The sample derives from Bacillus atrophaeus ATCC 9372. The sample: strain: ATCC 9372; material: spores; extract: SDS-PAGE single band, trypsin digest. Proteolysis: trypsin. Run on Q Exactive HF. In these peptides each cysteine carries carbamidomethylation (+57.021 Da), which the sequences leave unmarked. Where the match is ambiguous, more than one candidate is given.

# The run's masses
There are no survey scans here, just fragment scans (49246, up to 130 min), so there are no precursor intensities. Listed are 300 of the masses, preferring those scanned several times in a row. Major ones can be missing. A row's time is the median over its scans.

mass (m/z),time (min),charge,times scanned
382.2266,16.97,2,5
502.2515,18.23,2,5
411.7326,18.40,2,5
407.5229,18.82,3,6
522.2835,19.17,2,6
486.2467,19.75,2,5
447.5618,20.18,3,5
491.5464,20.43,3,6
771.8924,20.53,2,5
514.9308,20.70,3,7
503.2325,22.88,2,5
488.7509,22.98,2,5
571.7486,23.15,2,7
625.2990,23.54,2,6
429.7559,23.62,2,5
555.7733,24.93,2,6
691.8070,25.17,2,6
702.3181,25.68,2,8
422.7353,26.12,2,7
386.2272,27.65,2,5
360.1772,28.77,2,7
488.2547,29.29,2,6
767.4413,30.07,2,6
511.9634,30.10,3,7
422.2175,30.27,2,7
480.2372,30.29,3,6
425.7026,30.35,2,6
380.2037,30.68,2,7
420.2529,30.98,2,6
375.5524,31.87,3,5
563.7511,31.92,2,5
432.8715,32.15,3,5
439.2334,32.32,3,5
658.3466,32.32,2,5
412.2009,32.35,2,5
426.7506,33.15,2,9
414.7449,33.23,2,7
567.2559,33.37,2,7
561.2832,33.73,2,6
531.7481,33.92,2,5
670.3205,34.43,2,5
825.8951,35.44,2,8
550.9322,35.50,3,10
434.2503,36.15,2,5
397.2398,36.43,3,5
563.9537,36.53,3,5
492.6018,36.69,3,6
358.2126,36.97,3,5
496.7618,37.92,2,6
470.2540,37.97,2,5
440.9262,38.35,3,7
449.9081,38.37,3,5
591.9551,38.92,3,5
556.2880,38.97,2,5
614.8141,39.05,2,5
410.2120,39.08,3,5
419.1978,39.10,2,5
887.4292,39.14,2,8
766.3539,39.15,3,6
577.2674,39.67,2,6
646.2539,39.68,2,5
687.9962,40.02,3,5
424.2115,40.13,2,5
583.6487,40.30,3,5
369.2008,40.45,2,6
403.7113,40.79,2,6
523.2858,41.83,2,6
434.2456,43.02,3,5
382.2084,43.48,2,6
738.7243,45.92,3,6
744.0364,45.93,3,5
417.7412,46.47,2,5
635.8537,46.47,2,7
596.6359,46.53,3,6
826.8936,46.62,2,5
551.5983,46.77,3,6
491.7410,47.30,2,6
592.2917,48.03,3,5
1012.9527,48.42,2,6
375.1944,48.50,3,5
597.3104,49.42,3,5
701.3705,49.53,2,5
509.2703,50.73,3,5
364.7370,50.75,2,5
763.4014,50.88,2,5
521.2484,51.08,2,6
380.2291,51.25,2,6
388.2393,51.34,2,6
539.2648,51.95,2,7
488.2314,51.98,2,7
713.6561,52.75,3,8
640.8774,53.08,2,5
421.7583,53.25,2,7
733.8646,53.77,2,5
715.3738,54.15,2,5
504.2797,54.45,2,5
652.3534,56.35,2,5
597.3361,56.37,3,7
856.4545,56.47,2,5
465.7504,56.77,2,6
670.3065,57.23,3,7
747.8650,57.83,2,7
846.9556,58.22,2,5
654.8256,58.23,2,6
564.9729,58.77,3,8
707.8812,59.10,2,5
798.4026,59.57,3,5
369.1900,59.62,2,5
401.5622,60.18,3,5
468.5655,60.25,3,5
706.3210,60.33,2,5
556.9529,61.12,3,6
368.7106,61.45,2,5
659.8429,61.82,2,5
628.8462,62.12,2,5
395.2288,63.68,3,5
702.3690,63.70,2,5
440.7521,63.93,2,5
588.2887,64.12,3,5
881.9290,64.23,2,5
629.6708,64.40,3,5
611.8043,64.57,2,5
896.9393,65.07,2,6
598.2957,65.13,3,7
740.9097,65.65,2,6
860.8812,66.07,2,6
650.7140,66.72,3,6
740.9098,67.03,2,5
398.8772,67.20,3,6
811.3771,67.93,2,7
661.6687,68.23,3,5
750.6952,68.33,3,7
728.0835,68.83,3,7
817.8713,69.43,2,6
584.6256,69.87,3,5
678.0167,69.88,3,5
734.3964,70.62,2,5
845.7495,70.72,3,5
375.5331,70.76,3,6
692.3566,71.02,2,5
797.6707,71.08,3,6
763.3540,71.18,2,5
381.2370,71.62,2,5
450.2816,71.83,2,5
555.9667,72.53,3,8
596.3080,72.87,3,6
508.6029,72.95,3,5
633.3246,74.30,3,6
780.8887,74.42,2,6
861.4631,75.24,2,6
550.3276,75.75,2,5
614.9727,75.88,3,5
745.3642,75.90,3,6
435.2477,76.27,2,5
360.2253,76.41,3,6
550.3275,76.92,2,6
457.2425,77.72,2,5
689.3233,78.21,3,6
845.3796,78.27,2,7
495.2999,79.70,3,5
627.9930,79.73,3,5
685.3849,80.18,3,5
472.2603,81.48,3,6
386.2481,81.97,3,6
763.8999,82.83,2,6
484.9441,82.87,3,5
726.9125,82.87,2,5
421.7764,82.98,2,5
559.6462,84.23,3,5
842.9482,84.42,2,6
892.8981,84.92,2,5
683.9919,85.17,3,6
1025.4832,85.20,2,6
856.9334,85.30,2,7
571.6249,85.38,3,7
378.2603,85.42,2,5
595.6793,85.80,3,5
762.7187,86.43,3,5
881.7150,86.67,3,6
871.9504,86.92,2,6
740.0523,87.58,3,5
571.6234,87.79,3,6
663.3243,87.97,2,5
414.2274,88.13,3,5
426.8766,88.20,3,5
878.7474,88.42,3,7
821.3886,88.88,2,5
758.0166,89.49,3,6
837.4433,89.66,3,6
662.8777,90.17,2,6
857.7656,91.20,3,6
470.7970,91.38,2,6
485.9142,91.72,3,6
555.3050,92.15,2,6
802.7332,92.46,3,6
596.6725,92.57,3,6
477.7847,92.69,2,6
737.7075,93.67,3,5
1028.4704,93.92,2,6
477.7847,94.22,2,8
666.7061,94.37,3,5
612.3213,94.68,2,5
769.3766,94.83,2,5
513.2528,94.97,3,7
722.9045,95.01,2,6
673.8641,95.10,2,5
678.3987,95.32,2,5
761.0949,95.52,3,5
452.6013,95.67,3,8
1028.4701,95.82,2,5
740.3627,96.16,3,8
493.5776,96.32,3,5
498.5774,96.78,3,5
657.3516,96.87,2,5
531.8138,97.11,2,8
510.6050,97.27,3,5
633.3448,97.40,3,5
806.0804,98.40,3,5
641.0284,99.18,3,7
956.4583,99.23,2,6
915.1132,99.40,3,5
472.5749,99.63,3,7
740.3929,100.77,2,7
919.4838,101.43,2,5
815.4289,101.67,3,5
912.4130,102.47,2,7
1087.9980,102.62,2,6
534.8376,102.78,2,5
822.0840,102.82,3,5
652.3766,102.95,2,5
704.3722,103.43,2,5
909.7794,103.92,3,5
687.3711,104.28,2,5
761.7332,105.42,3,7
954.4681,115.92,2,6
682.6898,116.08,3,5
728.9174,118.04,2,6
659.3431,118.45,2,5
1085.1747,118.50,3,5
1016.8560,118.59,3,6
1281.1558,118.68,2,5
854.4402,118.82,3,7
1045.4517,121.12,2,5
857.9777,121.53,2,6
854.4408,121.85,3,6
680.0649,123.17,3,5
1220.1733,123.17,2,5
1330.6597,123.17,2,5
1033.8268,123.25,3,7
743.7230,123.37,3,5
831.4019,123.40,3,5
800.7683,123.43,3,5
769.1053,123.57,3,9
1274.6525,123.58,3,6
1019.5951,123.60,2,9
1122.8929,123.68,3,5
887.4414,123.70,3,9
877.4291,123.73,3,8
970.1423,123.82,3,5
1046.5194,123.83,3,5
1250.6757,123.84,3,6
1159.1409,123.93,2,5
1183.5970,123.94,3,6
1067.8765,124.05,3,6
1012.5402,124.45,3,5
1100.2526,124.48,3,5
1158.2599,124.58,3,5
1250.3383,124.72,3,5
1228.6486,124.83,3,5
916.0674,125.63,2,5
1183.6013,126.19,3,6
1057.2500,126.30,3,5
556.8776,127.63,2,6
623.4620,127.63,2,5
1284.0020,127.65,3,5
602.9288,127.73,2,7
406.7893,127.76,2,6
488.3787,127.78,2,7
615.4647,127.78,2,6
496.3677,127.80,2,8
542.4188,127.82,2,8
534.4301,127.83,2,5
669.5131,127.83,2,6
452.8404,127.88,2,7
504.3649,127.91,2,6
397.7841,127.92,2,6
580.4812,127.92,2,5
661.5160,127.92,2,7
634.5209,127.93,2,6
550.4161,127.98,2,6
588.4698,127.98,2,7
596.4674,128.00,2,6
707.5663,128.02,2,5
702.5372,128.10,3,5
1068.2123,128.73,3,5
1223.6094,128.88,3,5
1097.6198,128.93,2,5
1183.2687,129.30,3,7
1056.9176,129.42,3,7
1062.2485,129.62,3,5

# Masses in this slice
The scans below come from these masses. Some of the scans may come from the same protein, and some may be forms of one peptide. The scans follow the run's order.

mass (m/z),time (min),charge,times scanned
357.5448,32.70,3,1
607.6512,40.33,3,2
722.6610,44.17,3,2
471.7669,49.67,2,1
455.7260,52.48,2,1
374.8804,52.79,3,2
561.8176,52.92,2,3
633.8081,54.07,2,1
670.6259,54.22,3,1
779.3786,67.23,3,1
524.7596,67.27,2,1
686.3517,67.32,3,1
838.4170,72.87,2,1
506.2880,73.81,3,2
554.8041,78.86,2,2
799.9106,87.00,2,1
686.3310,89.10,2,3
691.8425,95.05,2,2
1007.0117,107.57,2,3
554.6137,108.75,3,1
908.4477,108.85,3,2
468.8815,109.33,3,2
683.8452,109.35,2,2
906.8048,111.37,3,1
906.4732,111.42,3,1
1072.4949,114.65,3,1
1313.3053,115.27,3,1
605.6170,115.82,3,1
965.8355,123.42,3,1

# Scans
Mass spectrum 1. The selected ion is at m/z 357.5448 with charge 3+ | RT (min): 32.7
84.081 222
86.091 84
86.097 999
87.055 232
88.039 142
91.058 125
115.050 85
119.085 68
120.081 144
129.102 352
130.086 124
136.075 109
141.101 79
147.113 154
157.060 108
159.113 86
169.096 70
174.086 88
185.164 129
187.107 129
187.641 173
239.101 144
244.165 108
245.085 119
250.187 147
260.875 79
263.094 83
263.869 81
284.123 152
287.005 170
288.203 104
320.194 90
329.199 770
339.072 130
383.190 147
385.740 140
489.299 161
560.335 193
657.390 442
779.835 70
Interpreted peaks: y1+ (147.113), y3++ (187.641), y4+ (489.299), y5+ (560.335), y6+ (657.390), y6++ (329.199), y7++ (385.740), y1-H2O+ (129.102), y1-NH3+ (130.086), y6-H2O++ (320.194), b3-NH3+ (284.123), a1+ (87.055), a2+ (174.086), internal PA-CO (141.101), internal SV-CO (159.113), internal PA (169.096), internal SV (187.107), internal PADV (383.190), immonium K-NH3 (84.081), immonium L/I (86.097), immonium D (88.039)
Top candidate: NSVLPADVKK (confidence 0.99)

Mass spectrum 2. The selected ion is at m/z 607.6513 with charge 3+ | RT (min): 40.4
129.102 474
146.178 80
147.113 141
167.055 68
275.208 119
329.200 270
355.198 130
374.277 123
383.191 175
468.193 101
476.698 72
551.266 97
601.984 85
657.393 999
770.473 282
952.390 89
Against scan 1, this peptide measures about 750.32 Da heavier. Shared peaks include that scan's y1+, y6+ and y6++.
Interpreted peaks: y1+ (147.113), y2+ (275.208), y3+ (374.277), y6+ (657.393), y6++ (329.200), y7+ (770.473), b8+ (952.390), b8++ (476.698), y1-H2O+ (129.102), b8-NH3++ (468.193), parent-NH3+++ (601.984), internal PADV (383.191)
Top candidate: QSDEYKNSVLPADVKK (confidence 0.90)

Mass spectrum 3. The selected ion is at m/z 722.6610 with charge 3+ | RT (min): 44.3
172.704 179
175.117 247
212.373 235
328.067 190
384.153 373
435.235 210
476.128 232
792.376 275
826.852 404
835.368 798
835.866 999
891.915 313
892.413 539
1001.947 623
Interpreted peaks: y1+ (175.117), y7+ (792.376), y14++ (835.368), y15++ (891.915), y17++ (1001.947), b3+ (384.153), y14-NH3++ (826.852), y14++ 13C (835.866), y15++ 13C (892.413)
Top candidate: YGYIYVDRDNDGNGTCKR (confidence 0.90)

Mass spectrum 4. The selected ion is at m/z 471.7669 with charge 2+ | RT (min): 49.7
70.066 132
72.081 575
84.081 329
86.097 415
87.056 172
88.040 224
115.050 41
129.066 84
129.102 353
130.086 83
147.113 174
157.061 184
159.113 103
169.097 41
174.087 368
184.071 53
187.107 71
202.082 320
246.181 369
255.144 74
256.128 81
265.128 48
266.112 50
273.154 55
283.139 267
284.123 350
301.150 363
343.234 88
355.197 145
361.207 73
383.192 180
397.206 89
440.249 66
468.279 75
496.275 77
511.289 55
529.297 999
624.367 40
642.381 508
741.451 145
Against scan 1, this peptide measures about 128.09 Da lighter. Shared peaks include that scan's y1+. Shifted by that mass: that scan's y4+ to 361.207 (y3+ here), y6+ to 529.297 (y5+ here).
Interpreted peaks: y1+ (147.113), y2+ (246.181), y3+ (361.207), y5+ (529.297), y6+ (642.381), y7+ (741.451), b2+ (202.082), b3+ (301.150), b5+ (511.289), y1-H2O+ (129.102), y1-NH3+ (130.086), y6-H2O+ (624.367), b2-H2O+ (184.071), b3-H2O+ (283.139), b3-NH3+ (284.123), b4-NH3+ (397.206), a1+ (87.056), a2+ (174.087), a3+ (273.154), internal SV-CO (159.113), internal PA (169.097), internal SV (187.107), internal PADV (383.192), immonium P (70.066), immonium V (72.081), immonium K-NH3 (84.081), immonium L/I (86.097), immonium D (88.040)
Top candidate: NSVLPADVK (confidence 0.99)

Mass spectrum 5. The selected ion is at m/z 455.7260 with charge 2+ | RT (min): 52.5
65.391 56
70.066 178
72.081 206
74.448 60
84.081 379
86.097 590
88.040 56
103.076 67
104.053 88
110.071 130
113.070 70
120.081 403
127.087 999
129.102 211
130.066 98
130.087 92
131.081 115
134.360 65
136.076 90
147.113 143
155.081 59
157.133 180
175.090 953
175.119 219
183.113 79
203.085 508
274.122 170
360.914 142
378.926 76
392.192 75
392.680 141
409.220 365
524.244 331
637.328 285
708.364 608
Interpreted peaks: y1+ (175.119), y3+ (409.220), y4+ (524.244), y5+ (637.328), y6+ (708.364), b2+ (203.085), b3+ (274.122), y3-NH3+ (392.192), a2+ (175.090), immonium L/I (86.097), immonium D (88.040), immonium M (104.053), immonium Y (136.076)
Top candidate: AMAIDYAR (confidence 0.99)

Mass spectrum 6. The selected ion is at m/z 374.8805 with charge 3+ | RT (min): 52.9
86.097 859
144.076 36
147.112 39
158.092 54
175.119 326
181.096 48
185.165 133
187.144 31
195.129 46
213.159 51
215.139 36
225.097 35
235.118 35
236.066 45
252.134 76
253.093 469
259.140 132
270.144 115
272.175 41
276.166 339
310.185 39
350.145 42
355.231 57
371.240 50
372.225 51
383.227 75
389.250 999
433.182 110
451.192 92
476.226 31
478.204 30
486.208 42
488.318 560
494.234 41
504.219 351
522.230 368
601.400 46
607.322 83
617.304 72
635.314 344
Interpreted peaks: y1+ (175.119), y2+ (276.166), y3+ (389.250), y3++ (195.129), y4+ (488.318), y5+ (601.400), b2+ (253.093), b3+ (350.145), b4+ (451.192), b5+ (522.230), b6+ (635.314), y1-NH3+ (158.092), y2-NH3+ (259.140), y3-H2O+ (371.240), y3-NH3+ (372.225), b4-H2O+ (433.182), b5-H2O+ (504.219), b6-H2O+ (617.304), a2+ (225.097), a5+ (494.234), a6+ (607.322), internal LV-CO (185.165), internal LT-CO (187.144), internal LV (213.159), internal LT (215.139), internal HP (235.118), internal PTA-H2O (252.134), internal PTA (270.144), internal PTAL (383.227), immonium L/I (86.097)
Top candidate: DHPTALVLTR (confidence 0.99)

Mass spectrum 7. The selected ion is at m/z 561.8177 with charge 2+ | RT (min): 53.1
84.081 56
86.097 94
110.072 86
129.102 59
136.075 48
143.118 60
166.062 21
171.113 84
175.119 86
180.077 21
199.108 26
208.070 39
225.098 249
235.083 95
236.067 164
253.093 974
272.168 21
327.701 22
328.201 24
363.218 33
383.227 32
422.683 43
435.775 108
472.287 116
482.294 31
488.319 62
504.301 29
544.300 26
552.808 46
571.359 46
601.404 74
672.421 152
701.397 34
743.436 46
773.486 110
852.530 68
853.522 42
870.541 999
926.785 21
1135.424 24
The same neutral mass as scan 6, in a different charge state and at about the same time. Recurring here: that scan's b2+, y1+, y4+ and y5+.
Interpreted peaks: y1+ (175.119), y4+ (488.319), y5+ (601.404), y7+ (773.486), y8+ (870.541), y8++ (435.775), y9++ (504.301), b2+ (253.093), y8-H2O+ (852.530), y8-NH3+ (853.522), b2-H2O+ (235.083), a2+ (225.098), parent-H2O++ (552.808), internal PT-CO (171.113), internal PT (199.108), internal PTAL (383.227), internal PTALV (482.294), immonium L/I (86.097), immonium H (110.072)
Top candidate: DHPTALVLTR (confidence 0.99)

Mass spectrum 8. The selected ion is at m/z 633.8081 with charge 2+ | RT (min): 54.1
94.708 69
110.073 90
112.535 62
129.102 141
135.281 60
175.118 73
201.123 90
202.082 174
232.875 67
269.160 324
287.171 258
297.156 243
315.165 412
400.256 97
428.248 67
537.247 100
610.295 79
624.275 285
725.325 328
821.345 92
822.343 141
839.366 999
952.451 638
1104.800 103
Interpreted peaks: y1+ (175.118), y5+ (537.247), y6+ (624.275), y7+ (725.325), y8+ (839.366), y9+ (952.451), b3+ (202.082), b4+ (315.165), b5+ (428.248), y8-H2O+ (821.345), y8-NH3+ (822.343), b4-H2O+ (297.156), a4+ (287.171), a5+ (400.256), internal SI (201.123)
Top candidate: GGSIINTSSMSGR (confidence 0.99)

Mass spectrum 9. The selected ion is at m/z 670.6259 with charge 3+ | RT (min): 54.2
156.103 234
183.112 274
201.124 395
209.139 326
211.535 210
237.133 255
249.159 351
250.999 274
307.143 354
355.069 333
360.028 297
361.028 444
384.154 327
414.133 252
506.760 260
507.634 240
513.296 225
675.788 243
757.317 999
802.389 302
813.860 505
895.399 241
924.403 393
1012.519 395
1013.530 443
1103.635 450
Compared with scan 3, this peptide measures about 156.11 Da lighter. Shared peaks include that scan's b3+. Moved by the same mass, divided by the ion's charge: scan 3's y14++ to 757.317 (y13++ here), y15++ to 813.860 (y14++ here).
Interpreted peaks: y2+ (307.143), y12++ (675.788), y13++ (757.317), y14++ (813.860), y15++ (895.399), b3+ (384.154)
Top candidate: YGYIYVDRDNDGNGTCK (confidence 0.90)

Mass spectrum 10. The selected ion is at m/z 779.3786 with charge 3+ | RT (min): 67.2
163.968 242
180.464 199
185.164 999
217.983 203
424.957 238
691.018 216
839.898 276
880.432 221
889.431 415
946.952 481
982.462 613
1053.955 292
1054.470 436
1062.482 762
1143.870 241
Interpreted peaks: y14++ (839.898), y15++ (889.431), y16++ (946.952), y17++ (982.462), y18++ (1062.482), y15-H2O++ (880.432), y18-NH3++ (1053.955), a2+ (185.164)
Top candidate: VICADVNEDQMKETAESIRK (confidence 0.90)

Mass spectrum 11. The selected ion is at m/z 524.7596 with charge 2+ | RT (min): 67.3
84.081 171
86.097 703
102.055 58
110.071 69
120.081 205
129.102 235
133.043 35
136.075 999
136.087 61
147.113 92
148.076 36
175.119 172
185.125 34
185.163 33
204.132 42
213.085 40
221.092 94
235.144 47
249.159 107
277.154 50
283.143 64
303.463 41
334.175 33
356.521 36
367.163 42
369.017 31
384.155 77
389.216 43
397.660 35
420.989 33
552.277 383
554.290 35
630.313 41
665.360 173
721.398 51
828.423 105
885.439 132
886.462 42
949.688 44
Interpreted peaks: y1+ (175.119), y3+ (389.216), y4+ (552.277), y5+ (665.360), y6+ (828.423), y7+ (885.439), b2+ (221.092), b3+ (384.155), internal YI-CO (249.159), internal YI (277.154), internal GYI (334.175), immonium L/I (86.097), immonium Y (136.075)
Top candidate: YGYIYVDR (confidence 0.99)

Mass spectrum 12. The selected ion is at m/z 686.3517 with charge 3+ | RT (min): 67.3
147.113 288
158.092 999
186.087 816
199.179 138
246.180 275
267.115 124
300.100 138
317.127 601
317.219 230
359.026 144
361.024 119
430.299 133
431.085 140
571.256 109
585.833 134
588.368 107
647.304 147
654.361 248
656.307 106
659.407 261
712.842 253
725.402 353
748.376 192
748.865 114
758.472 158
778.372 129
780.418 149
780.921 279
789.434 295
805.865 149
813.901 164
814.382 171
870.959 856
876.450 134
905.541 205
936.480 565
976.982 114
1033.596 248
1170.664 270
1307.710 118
Interpreted peaks: y1+ (147.113), y2+ (246.180), y3+ (317.219), y4+ (430.299), y6+ (588.368), y7+ (659.407), y8+ (758.472), y9+ (905.541), y10+ (1033.596), y11+ (1170.664), y11++ (585.833), y12+ (1307.710), y12++ (654.361), y14++ (725.402), y15++ (789.434), y16++ (870.959), y17++ (936.480), b2+ (186.087), b3+ (317.127), b15++ (814.382), y15-H2O++ (780.418), y15-NH3++ (780.921), b3-NH3+ (300.100), b15-NH3++ (805.865), a2+ (158.092)
Top candidate: NAMYQAAHHQFVASALAVK (confidence 0.99)

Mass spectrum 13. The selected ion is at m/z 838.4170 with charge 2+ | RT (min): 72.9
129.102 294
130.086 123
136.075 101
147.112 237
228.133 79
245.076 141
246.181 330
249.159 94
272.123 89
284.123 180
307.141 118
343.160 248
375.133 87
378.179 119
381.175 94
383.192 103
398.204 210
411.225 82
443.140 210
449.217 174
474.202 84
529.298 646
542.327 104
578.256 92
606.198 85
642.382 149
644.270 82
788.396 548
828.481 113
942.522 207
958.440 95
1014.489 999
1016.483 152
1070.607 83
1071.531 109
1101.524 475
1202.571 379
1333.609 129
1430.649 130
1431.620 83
Relative to scan 4, this peptide measures about 733.30 Da heavier. The peaks in common include scan 4's y1+, y2+, y5+ and y6+.
Interpreted peaks: y1+ (147.112), y2+ (246.181), y5+ (529.298), y6+ (642.382), y8+ (828.481), y9+ (942.522), b4+ (443.140), b5+ (606.198), b13+ (1430.649), y1-H2O+ (129.102), y1-NH3+ (130.086), internal PAD (284.123), internal PADV (383.192), immonium Y (136.075)
Top candidate: (-17.03)-QSDEYKNSVLPADVK (confidence 0.90)
Likely also present: AGVDMTSPEPIEAACK (2+), giving b3+ (228.133), y2+ (307.141), b4+ (343.160), y3+ (378.179), y4+ (449.217), b5+ (474.202), y5+ (578.256), y7+ (788.396), y9+ (1014.489), y10+ (1101.524), y11+ (1202.571), y12+ (1333.609)

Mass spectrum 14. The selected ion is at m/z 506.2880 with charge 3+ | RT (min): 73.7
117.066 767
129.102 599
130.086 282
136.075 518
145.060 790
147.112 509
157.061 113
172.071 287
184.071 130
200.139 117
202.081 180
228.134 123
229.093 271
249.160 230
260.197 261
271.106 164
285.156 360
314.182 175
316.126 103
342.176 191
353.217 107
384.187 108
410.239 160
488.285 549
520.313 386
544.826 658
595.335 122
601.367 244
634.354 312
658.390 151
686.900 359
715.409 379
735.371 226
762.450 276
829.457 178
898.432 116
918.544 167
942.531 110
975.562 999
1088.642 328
Interpreted peaks: y1+ (147.112), y2+ (260.197), y4+ (520.313), y5+ (634.354), y6+ (762.450), y8+ (918.544), y9+ (975.562), y9++ (488.285), y10+ (1088.642), y10++ (544.826), y11++ (601.367), y12++ (658.390), y13++ (686.900), y14++ (715.409), b2+ (145.060), b3+ (202.081), b4+ (316.126), y1-H2O+ (129.102), y1-NH3+ (130.086), b3-H2O+ (184.071), a2+ (117.066), internal GN (172.071), internal NL-CO (200.139), internal NL (228.134), internal GGN (229.093), internal GNL (285.156), internal GGNL (342.176), immonium Y (136.075)
Top candidate: SGGNLLGGVKNPYLK (confidence 0.99)

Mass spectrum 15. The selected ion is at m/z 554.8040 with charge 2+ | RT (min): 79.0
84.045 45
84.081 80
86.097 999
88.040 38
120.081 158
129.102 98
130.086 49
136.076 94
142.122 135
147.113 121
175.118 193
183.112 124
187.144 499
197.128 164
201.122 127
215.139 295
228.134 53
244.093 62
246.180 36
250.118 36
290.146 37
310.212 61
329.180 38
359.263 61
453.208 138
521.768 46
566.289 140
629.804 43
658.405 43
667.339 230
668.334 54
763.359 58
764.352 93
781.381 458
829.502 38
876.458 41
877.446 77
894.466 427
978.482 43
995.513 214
Interpreted peaks: y1+ (175.118), y2+ (290.146), y3+ (453.208), y4+ (566.289), y5+ (667.339), y6+ (781.381), y7+ (894.466), y8+ (995.513), b2+ (215.139), y6-NH3+ (764.352), y7-H2O+ (876.458), y7-NH3+ (877.446), y8-NH3+ (978.482), b2-H2O+ (197.128), b3-H2O+ (310.212), a2+ (187.144), internal LN (228.134), internal TLN (329.180), immonium L/I (86.097), immonium D (88.040), immonium Y (136.076)
Top candidate: ITLNTLYDR (confidence 0.99)

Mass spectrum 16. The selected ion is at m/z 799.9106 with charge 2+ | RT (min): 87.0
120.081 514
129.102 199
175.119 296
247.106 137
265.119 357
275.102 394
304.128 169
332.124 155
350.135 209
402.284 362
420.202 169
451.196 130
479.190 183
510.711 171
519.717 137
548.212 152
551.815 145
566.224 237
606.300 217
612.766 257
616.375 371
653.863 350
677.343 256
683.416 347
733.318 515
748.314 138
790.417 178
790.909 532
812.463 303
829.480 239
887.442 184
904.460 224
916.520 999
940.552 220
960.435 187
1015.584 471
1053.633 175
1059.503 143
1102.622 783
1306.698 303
Interpreted peaks: y3+ (402.284), y5+ (616.375), y7+ (829.480), y8+ (916.520), y9+ (1015.584), y10+ (1102.622), y10++ (551.815), y12+ (1306.698), y12++ (653.863), b3+ (350.135), y1-H2O+ (129.102), y7-NH3+ (812.463), b2-H2O+ (275.102), b3-H2O+ (332.124), b4-H2O+ (479.190), b5-H2O+ (566.224), a2+ (265.119), parent-H2O++ (790.909), immonium F (120.081)
Top candidate: EYGFSVSNVVDRVK (confidence 0.99)

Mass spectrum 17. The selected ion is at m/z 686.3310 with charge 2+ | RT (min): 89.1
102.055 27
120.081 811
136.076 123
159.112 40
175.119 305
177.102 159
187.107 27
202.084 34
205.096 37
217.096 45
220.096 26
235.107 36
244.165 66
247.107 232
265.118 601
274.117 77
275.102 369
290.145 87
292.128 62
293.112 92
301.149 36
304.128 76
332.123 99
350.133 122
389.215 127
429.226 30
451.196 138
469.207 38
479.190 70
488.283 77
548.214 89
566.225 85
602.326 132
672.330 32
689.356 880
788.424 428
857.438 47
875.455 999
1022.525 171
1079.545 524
Compared with scan 16, this peptide measures about 227.16 Da lighter. The peaks in common include that scan's b3+. Moved by the same mass: that scan's y3+ to 175.119 (y1+ here), y5+ to 389.215 (y3+ here), y7+ to 602.326 (y5+ here), y8+ to 689.356 (y6+ here), y9+ to 788.424 (y7+ here).
Interpreted peaks: y1+ (175.119), y2+ (290.145), y3+ (389.215), y4+ (488.283), y5+ (602.326), y6+ (689.356), y7+ (788.424), y8+ (875.455), y9+ (1022.525), y10+ (1079.545), b2+ (293.112), b3+ (350.133), y6-NH3+ (672.330), y8-H2O+ (857.438), y8-H2O++ (429.226), b2-H2O+ (275.102), b3-H2O+ (332.123), b4-H2O+ (479.190), b5-H2O+ (566.225), a1+ (102.055), a2+ (265.118), internal SV-CO (159.112), internal GF-CO (177.102), internal SV (187.107), internal GF (205.096), internal FS-H2O (217.096), internal FS (235.107), internal GFS-H2O (274.117), internal GFS (292.128), internal VSN (301.149), immonium F (120.081), immonium Y (136.076)
Top candidate: EYGFSVSNVVDR (confidence 0.99)

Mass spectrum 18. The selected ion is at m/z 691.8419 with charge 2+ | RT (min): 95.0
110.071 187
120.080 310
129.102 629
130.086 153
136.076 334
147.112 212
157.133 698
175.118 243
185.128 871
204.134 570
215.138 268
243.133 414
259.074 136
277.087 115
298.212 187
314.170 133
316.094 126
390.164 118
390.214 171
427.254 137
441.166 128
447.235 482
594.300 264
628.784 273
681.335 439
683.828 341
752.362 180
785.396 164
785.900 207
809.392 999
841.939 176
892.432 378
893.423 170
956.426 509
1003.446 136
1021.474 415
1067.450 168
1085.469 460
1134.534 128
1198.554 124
Interpreted peaks: y1+ (147.112), y2+ (204.134), y3+ (390.214), y4+ (447.235), y5+ (594.300), y6+ (681.335), y8+ (809.392), y9+ (956.426), y10+ (1085.469), y11+ (1198.554), b2+ (185.128), b3+ (298.212), b4+ (427.254), y1-H2O+ (129.102), y1-NH3+ (130.086), y9-CH4SO+ (892.432), y10-CH4SO+ (1021.474), y10-H2O+ (1067.450), a2+ (157.133), internal IE-CO (215.138), internal IE (243.133), internal EM(+15.99)-H2O (259.074), internal EM(+15.99) (277.087), internal AIE (314.170), immonium F (120.080)
Top candidate: LAIEM(+15.99)GASFGWGK (confidence 0.99)

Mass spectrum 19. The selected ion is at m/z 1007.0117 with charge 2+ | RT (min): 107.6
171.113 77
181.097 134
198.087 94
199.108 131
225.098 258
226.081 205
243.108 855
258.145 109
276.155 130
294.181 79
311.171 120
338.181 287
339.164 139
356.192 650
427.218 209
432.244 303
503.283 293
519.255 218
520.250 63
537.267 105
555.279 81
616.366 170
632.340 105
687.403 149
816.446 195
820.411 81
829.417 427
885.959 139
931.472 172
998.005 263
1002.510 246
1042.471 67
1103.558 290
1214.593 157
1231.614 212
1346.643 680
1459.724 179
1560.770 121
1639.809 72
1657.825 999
Interpreted peaks: y2+ (276.155), y4+ (432.244), y5+ (503.283), y6+ (616.366), y7+ (687.403), y8+ (816.446), y9+ (931.472), y10+ (1002.510), y11+ (1103.558), y12+ (1231.614), y13+ (1346.643), y14+ (1459.724), y15+ (1560.770), y16+ (1657.825), y16++ (829.417), y17++ (885.959), b2+ (243.108), b3+ (356.192), y2-H2O+ (258.145), y12-NH3+ (1214.593), y16-H2O+ (1639.809), y16-H2O++ (820.411), b2-H2O+ (225.098), b2-NH3+ (226.081), b3-H2O+ (338.181), b3-NH3+ (339.164), b5-NH3+ (537.267), parent-H2O++ (998.005), internal PT-CO (171.113), internal PT-H2O (181.097), internal PT (199.108), internal PTID (427.218), internal PTIDQ (555.279)
Top candidate: QNLPTIDQTADEALAGVEK (confidence 0.99)

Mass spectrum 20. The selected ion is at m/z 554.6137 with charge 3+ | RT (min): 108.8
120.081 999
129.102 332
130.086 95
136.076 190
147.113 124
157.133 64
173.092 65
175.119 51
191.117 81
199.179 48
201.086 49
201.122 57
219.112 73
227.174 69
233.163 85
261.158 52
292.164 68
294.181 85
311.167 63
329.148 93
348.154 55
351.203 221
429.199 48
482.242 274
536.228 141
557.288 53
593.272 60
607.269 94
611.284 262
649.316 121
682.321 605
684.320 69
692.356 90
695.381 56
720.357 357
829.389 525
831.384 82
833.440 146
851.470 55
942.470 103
Interpreted peaks: y1+ (147.113), y2+ (294.181), y3+ (351.203), y4+ (482.242), y5+ (611.284), y6+ (682.321), y7+ (829.389), y8+ (942.470), b2+ (292.164), b4+ (536.228), b5+ (649.316), b6+ (720.357), b7+ (833.440), y1-H2O+ (129.102), y1-NH3+ (130.086), y5-H2O+ (593.272), a6+ (692.356), internal AE-CO (173.092), internal FA-CO (191.117), internal AE (201.086), internal FA (219.112), internal LF-CO (233.163), internal LF (261.158), internal FAE (348.154), internal EDIA (429.199), immonium F (120.081), immonium Y (136.076)
Top candidate: YKEDIALFAEMGFK (confidence 0.99)

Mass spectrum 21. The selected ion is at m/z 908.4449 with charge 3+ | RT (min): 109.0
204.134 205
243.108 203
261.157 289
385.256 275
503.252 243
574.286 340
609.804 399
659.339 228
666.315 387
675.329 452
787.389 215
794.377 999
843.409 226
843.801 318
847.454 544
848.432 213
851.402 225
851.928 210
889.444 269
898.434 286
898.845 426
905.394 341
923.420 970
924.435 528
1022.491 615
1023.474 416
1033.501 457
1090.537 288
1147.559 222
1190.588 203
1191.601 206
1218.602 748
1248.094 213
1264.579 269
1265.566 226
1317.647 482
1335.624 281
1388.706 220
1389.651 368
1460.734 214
Interpreted peaks: y2+ (204.134), y3+ (261.157), y5+ (503.252), y6+ (666.315), y8+ (794.377), y9+ (923.420), y10+ (1022.491), y12+ (1264.579), y13+ (1335.624), b7+ (847.454), b9+ (1090.537), b10+ (1147.559), b10++ (574.286), b11+ (1218.602), b11++ (609.804), b12++ (659.339), b13+ (1388.706), b15++ (787.389), y9-H2O+ (905.394), y14-NH3+ (1389.651), internal NQ (243.108)
Top candidate: RFPEGFLWGGAVAANQVEGAYNQGGK (confidence 0.99)

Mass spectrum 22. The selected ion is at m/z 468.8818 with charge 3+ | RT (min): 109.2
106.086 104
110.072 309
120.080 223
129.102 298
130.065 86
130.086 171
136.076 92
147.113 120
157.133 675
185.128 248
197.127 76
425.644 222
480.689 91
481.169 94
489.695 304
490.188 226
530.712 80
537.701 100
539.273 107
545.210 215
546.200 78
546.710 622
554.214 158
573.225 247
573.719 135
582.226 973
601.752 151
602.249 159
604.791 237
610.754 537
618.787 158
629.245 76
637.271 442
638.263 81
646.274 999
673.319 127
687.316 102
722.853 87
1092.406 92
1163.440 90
Interpreted peaks: y1+ (147.113), y10++ (554.214), y11++ (610.754), y12++ (646.274), b2+ (185.128), y1-H2O+ (129.102), y1-NH3+ (130.086), y10-H2O++ (545.210), y11-H2O++ (601.752), y11-NH3++ (602.249), y12-H2O++ (637.271), a2+ (157.133), immonium F (120.080)
Top candidate: LAIEMGASFGWGK and a calcium ion in place of two protons (+37.947 Da), position not fixed by the fragments (confidence 0.40) / something else (confidence 0.60)

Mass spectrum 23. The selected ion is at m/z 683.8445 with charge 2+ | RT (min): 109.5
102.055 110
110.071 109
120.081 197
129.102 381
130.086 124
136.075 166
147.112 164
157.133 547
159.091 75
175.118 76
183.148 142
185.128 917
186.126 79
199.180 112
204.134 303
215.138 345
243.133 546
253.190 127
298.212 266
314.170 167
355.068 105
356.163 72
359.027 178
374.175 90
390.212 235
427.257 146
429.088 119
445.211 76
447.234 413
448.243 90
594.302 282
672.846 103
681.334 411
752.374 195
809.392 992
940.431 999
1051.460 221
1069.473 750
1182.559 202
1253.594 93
Against scan 18, the neutral mass is about 15.99 Da lighter. The peaks in common include that scan's b4+, y1+, y2+, y3+, y4+, y5+, y6+ and y8+. Shifted by that mass: that scan's y9+ to 940.431, y10+ to 1069.473, y11+ to 1182.559.
Interpreted peaks: y1+ (147.112), y2+ (204.134), y3+ (390.212), y4+ (447.234), y5+ (594.302), y6+ (681.334), y7+ (752.374), y8+ (809.392), y9+ (940.431), y10+ (1069.473), y11+ (1182.559), y12+ (1253.594), b2+ (185.128), b3+ (298.212), b4+ (427.257), y1-H2O+ (129.102), y1-NH3+ (130.086), y10-H2O+ (1051.460), a2+ (157.133), internal IE-CO (215.138), internal IE (243.133), internal AIE (314.170), internal IEM-H2O (356.163), internal IEM (374.175), internal AIEM (445.211), immonium E (102.055), immonium F (120.081), immonium W (159.091)
Top candidate: LAIEMGASFGWGK (confidence 0.99)

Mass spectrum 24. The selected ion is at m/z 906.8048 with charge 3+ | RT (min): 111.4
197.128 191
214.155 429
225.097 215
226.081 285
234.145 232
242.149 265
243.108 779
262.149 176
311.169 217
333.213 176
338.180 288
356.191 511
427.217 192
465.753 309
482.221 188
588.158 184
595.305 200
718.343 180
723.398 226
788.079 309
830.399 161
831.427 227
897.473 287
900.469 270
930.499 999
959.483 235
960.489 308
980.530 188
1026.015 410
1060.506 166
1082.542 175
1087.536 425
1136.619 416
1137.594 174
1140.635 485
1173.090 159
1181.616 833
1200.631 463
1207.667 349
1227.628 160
Interpreted peaks: y2+ (234.145), y3+ (333.213), y7+ (723.398), y9+ (980.530), y11+ (1136.619), y12+ (1207.667), y20++ (1026.015), y23++ (1181.616), y23+++ (788.079), b2+ (243.108), b3+ (356.191), b10+ (1082.542), y19-H2O++ (959.483), y23-NH3++ (1173.090), b2-H2O+ (225.097), b2-NH3+ (226.081), b3-H2O+ (338.180), parent-H2O+++ (900.469), internal LAG (242.149), internal PTID (427.217)
Top candidate: QNLPTIDQTADEALAGVEKGAYVVSK via the M+1 peak (confidence 0.90)

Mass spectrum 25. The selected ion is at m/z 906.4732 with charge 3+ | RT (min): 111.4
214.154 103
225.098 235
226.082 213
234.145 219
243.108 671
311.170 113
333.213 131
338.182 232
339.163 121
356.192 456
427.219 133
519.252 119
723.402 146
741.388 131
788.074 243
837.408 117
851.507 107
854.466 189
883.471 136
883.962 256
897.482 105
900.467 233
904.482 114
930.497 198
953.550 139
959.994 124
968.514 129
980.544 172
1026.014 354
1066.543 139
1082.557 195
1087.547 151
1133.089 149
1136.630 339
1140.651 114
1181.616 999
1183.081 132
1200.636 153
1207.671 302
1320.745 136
Compared with scan 19, the neutral mass is about 704.39 Da heavier. Shared peaks include that scan's b2+ and b3+. Shifted by that mass, divided by the ion's charge: that scan's y2+ to 980.544 (y9+ here), y4+ to 1136.630 (y11+ here), y5+ to 1207.671 (y12+ here), y6+ to 1320.745 (y13+ here), y16++ to 1181.616 (y23++ here).
Interpreted peaks: y2+ (234.145), y3+ (333.213), y7+ (723.402), y8+ (851.507), y9+ (980.544), y11+ (1136.630), y12+ (1207.671), y13+ (1320.745), y18++ (904.482), y19++ (968.514), y20++ (1026.014), y22++ (1133.089), y23++ (1181.616), y23+++ (788.074), b2+ (243.108), b3+ (356.192), b10+ (1082.557), y19-NH3++ (959.994), b2-H2O+ (225.098), b2-NH3+ (226.082), b3-H2O+ (338.182), b3-NH3+ (339.163), parent-H2O+++ (900.467), internal PTID (427.219)
Top candidate: QNLPTIDQTADEALAGVEKGAYVVSK (confidence 0.99)

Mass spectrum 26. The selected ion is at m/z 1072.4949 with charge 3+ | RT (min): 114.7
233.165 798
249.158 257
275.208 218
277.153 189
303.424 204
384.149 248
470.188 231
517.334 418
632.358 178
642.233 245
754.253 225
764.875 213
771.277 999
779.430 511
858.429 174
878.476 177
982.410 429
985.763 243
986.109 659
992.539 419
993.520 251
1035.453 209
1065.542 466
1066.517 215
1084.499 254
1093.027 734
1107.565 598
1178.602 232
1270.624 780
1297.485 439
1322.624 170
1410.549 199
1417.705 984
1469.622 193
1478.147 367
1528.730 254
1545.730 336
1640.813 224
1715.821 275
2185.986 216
Interpreted peaks: y2+ (275.208), y4+ (517.334), y5+ (632.358), y6+ (779.430), y8+ (992.539), y9+ (1107.565), y10+ (1270.624), y11+ (1417.705), y12+ (1545.730), y14++ (858.429), y18++ (1093.027), y25++ (1478.147), y12-NH3+ (1528.730), y12-NH3++ (764.875), y13-H2O+ (1640.813), y18-NH3++ (1084.499), y25-NH3++ (1469.622), a2+ (233.165), internal PNGD (384.149), internal EEPN (470.188), internal PNGDEE (642.233)
Top candidate: IFPNGDEEEPNEEGLQFYDNVFDELKK (confidence 0.90)

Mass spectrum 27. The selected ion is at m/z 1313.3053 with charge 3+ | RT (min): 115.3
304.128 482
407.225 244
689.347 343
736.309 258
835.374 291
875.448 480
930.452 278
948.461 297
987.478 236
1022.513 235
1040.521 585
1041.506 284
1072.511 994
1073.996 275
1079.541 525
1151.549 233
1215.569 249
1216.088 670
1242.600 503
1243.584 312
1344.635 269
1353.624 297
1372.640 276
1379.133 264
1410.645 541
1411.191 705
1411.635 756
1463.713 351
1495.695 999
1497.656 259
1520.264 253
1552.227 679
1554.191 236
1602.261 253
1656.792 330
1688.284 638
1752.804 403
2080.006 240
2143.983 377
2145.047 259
Relative to scan 17, the neutral mass is about 2566.25 Da heavier. Recurring here: that scan's y6+, y8+, y9+ and y10+.
Interpreted peaks: y6+ (689.347), y8+ (875.448), y9+ (1022.513), y10+ (1079.541), y11+ (1242.600), y19+ (2143.983), y19++ (1072.511), y21++ (1151.549), y23++ (1215.569), y26++ (1410.645), y28++ (1495.695), y29++ (1552.227), b7+ (736.309), b8+ (835.374), b9+ (948.461), y12-H2O+ (1353.624), y19-CH4SO+ (2080.006), b3-H2O+ (304.128), b9-H2O+ (930.452), b10-H2O+ (987.478), b13-NH3+ (1344.635)
Top candidate: YTGLEGDVLGIDQFGASAPGETIM(+15.99)KEYGFSVSNVVDR (confidence 0.90)

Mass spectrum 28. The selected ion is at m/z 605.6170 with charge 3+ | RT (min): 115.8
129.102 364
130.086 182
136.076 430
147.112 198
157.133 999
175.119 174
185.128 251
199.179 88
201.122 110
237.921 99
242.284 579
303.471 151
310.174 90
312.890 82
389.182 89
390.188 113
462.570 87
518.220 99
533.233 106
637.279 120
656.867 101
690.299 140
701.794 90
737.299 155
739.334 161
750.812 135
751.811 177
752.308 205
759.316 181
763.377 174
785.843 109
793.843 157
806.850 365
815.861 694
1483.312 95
Interpreted peaks: y1+ (147.112), y12++ (751.811), y13++ (815.861), b2+ (185.128), y1-H2O+ (129.102), y1-NH3+ (130.086), y2-NH3+ (201.122), y13-H2O++ (806.850), a2+ (157.133), immonium Y (136.076), y12++ 13C (752.308)
Top candidate: LAKEYEATLEECCAK (confidence 0.50) / something else (confidence 0.50)

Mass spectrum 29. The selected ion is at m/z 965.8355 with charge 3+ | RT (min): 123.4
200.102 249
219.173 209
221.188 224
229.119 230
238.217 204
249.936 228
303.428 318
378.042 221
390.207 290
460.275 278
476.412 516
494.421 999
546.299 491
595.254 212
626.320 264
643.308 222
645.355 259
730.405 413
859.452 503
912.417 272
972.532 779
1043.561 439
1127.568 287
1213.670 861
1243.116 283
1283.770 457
Interpreted peaks: y4+ (460.275), y7+ (730.405), y8+ (859.452), y9+ (972.532), y10+ (1043.561), y12+ (1213.670), b2+ (200.102), b9+ (912.417), b6-H2O+ (595.254), internal EV (229.119)
Top candidate: AQNDSPDALLLATGSEVGLAIEAQAELAK (confidence 0.90)

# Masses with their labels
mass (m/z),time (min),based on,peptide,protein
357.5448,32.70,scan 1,NSVLPADVKK,Transketolase (A0ABM5LWU4)
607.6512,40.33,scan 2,QSDEYKNSVLPADVKK,Transketolase (A0ABM5LWU4)
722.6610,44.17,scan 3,YGYIYVDRDNDGNGTCKR,Aryl-phospho-beta-d-glucosidase (A0ABN3ZHN1)
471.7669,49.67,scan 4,NSVLPADVK,Transketolase (A0ABM5LWU4)
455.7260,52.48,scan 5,AMAIDYAR,Short chain dehydrogenase (A0ABM5M2U9)
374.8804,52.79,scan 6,DHPTALVLTR,Transketolase (A0ABM5LWU4)
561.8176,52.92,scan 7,DHPTALVLTR,Transketolase (A0ABM5LWU4)
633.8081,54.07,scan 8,GGSIINTSSMSGR,Short chain dehydrogenase (A0ABM5M2U9)
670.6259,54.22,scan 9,YGYIYVDRDNDGNGTCK,Aryl-phospho-beta-d-glucosidase (A0ABN3ZHN1)
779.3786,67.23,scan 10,VICADVNEDQMKETAESIRK,Short chain dehydrogenase (A0ABM5M2U9)
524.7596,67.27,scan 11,YGYIYVDR,Aryl-phospho-beta-d-glucosidase (A0ABN3ZHN1)
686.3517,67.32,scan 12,NAMYQAAHHQFVASALAVK,Aryl-phospho-beta-d-glucosidase (A0ABN3ZHN1)
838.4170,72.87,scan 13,(-17.03)-QSDEYKNSVLPADVK,Transketolase (A0ABM5LWU4)
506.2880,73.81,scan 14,SGGNLLGGVKNPYLK,Aryl-phospho-beta-d-glucosidase (A0ABN3ZHN1)
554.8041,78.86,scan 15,ITLNTLYDR,Aryl-phospho-beta-d-glucosidase (A0ABN3ZHN1)
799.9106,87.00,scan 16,EYGFSVSNVVDRVK,Transketolase (A0ABM5LWU4)
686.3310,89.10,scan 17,EYGFSVSNVVDR,Transketolase (A0ABM5LWU4)
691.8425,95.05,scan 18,LAIEM(+15.99)GASFGWGK,Transketolase (A0ABM5LWU4)
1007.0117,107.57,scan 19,QNLPTIDQTADEALAGVEK,Transketolase (A0ABM5LWU4)
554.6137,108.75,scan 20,YKEDIALFAEMGFK,Aryl-phospho-beta-d-glucosidase (A0ABN3ZHN1)
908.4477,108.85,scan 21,RFPEGFLWGGAVAANQVEGAYNQGGK,Aryl-phospho-beta-d-glucosidase (A0ABN3ZHN1)
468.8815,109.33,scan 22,LAIEMGASFGWGK + a calcium ion in place of two protons (+37.947 Da) (site open) (only a guess),"Transketolase (A0ABM5LWU4), if the peptide is right"
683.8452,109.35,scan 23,LAIEMGASFGWGK,Transketolase (A0ABM5LWU4)
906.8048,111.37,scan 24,QNLPTIDQTADEALAGVEKGAYVVSK via the M+1 peak,Transketolase (A0ABM5LWU4)
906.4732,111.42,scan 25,QNLPTIDQTADEALAGVEKGAYVVSK,Transketolase (A0ABM5LWU4)
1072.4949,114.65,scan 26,IFPNGDEEEPNEEGLQFYDNVFDELKK,Aryl-phospho-beta-d-glucosidase (A0ABN3ZHN1)
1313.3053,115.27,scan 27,YTGLEGDVLGIDQFGASAPGETIM(+15.99)KEYGFSVSNVVDR,Transketolase (A0ABM5LWU4)
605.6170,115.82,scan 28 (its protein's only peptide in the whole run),LAKEYEATLEECCAK (only a guess),"ALB of Bos taurus, a contaminant, if the peptide is right (rests on one peptide)"
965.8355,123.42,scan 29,AQNDSPDALLLATGSEVGLAIEAQAELAK,Transketolase (A0ABM5LWU4)

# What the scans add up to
- Scans 1, 2, 4, 6, 7, 13, 16, 17, 18, 19, 23, 24, 25, 27 and 29: 12 peptides of Transketolase (BATR1942_06975, A0ABM5LWU4). These scans cover residues 511-575, 594-609 and 611-662 of its 667 residues. Scan 22 may belong here too.
- Scans 3, 9, 11, 12, 14, 15, 20, 21 and 26: 9 peptides of Aryl-phospho-beta-d-glucosidase (BATR1942_17655, A0ABN3ZHN1). These scans cover residues 7-32, 68-81, 92-118, 199-217, 322-336, 351-359 and 432-449 of its 469 residues.
- Scans 5, 8 and 10: 3 peptides of Short chain dehydrogenase (BATR1942_17935, A0ABM5M2U9). These scans cover residues 33-52, 134-146 and 168-175 of its 273 residues.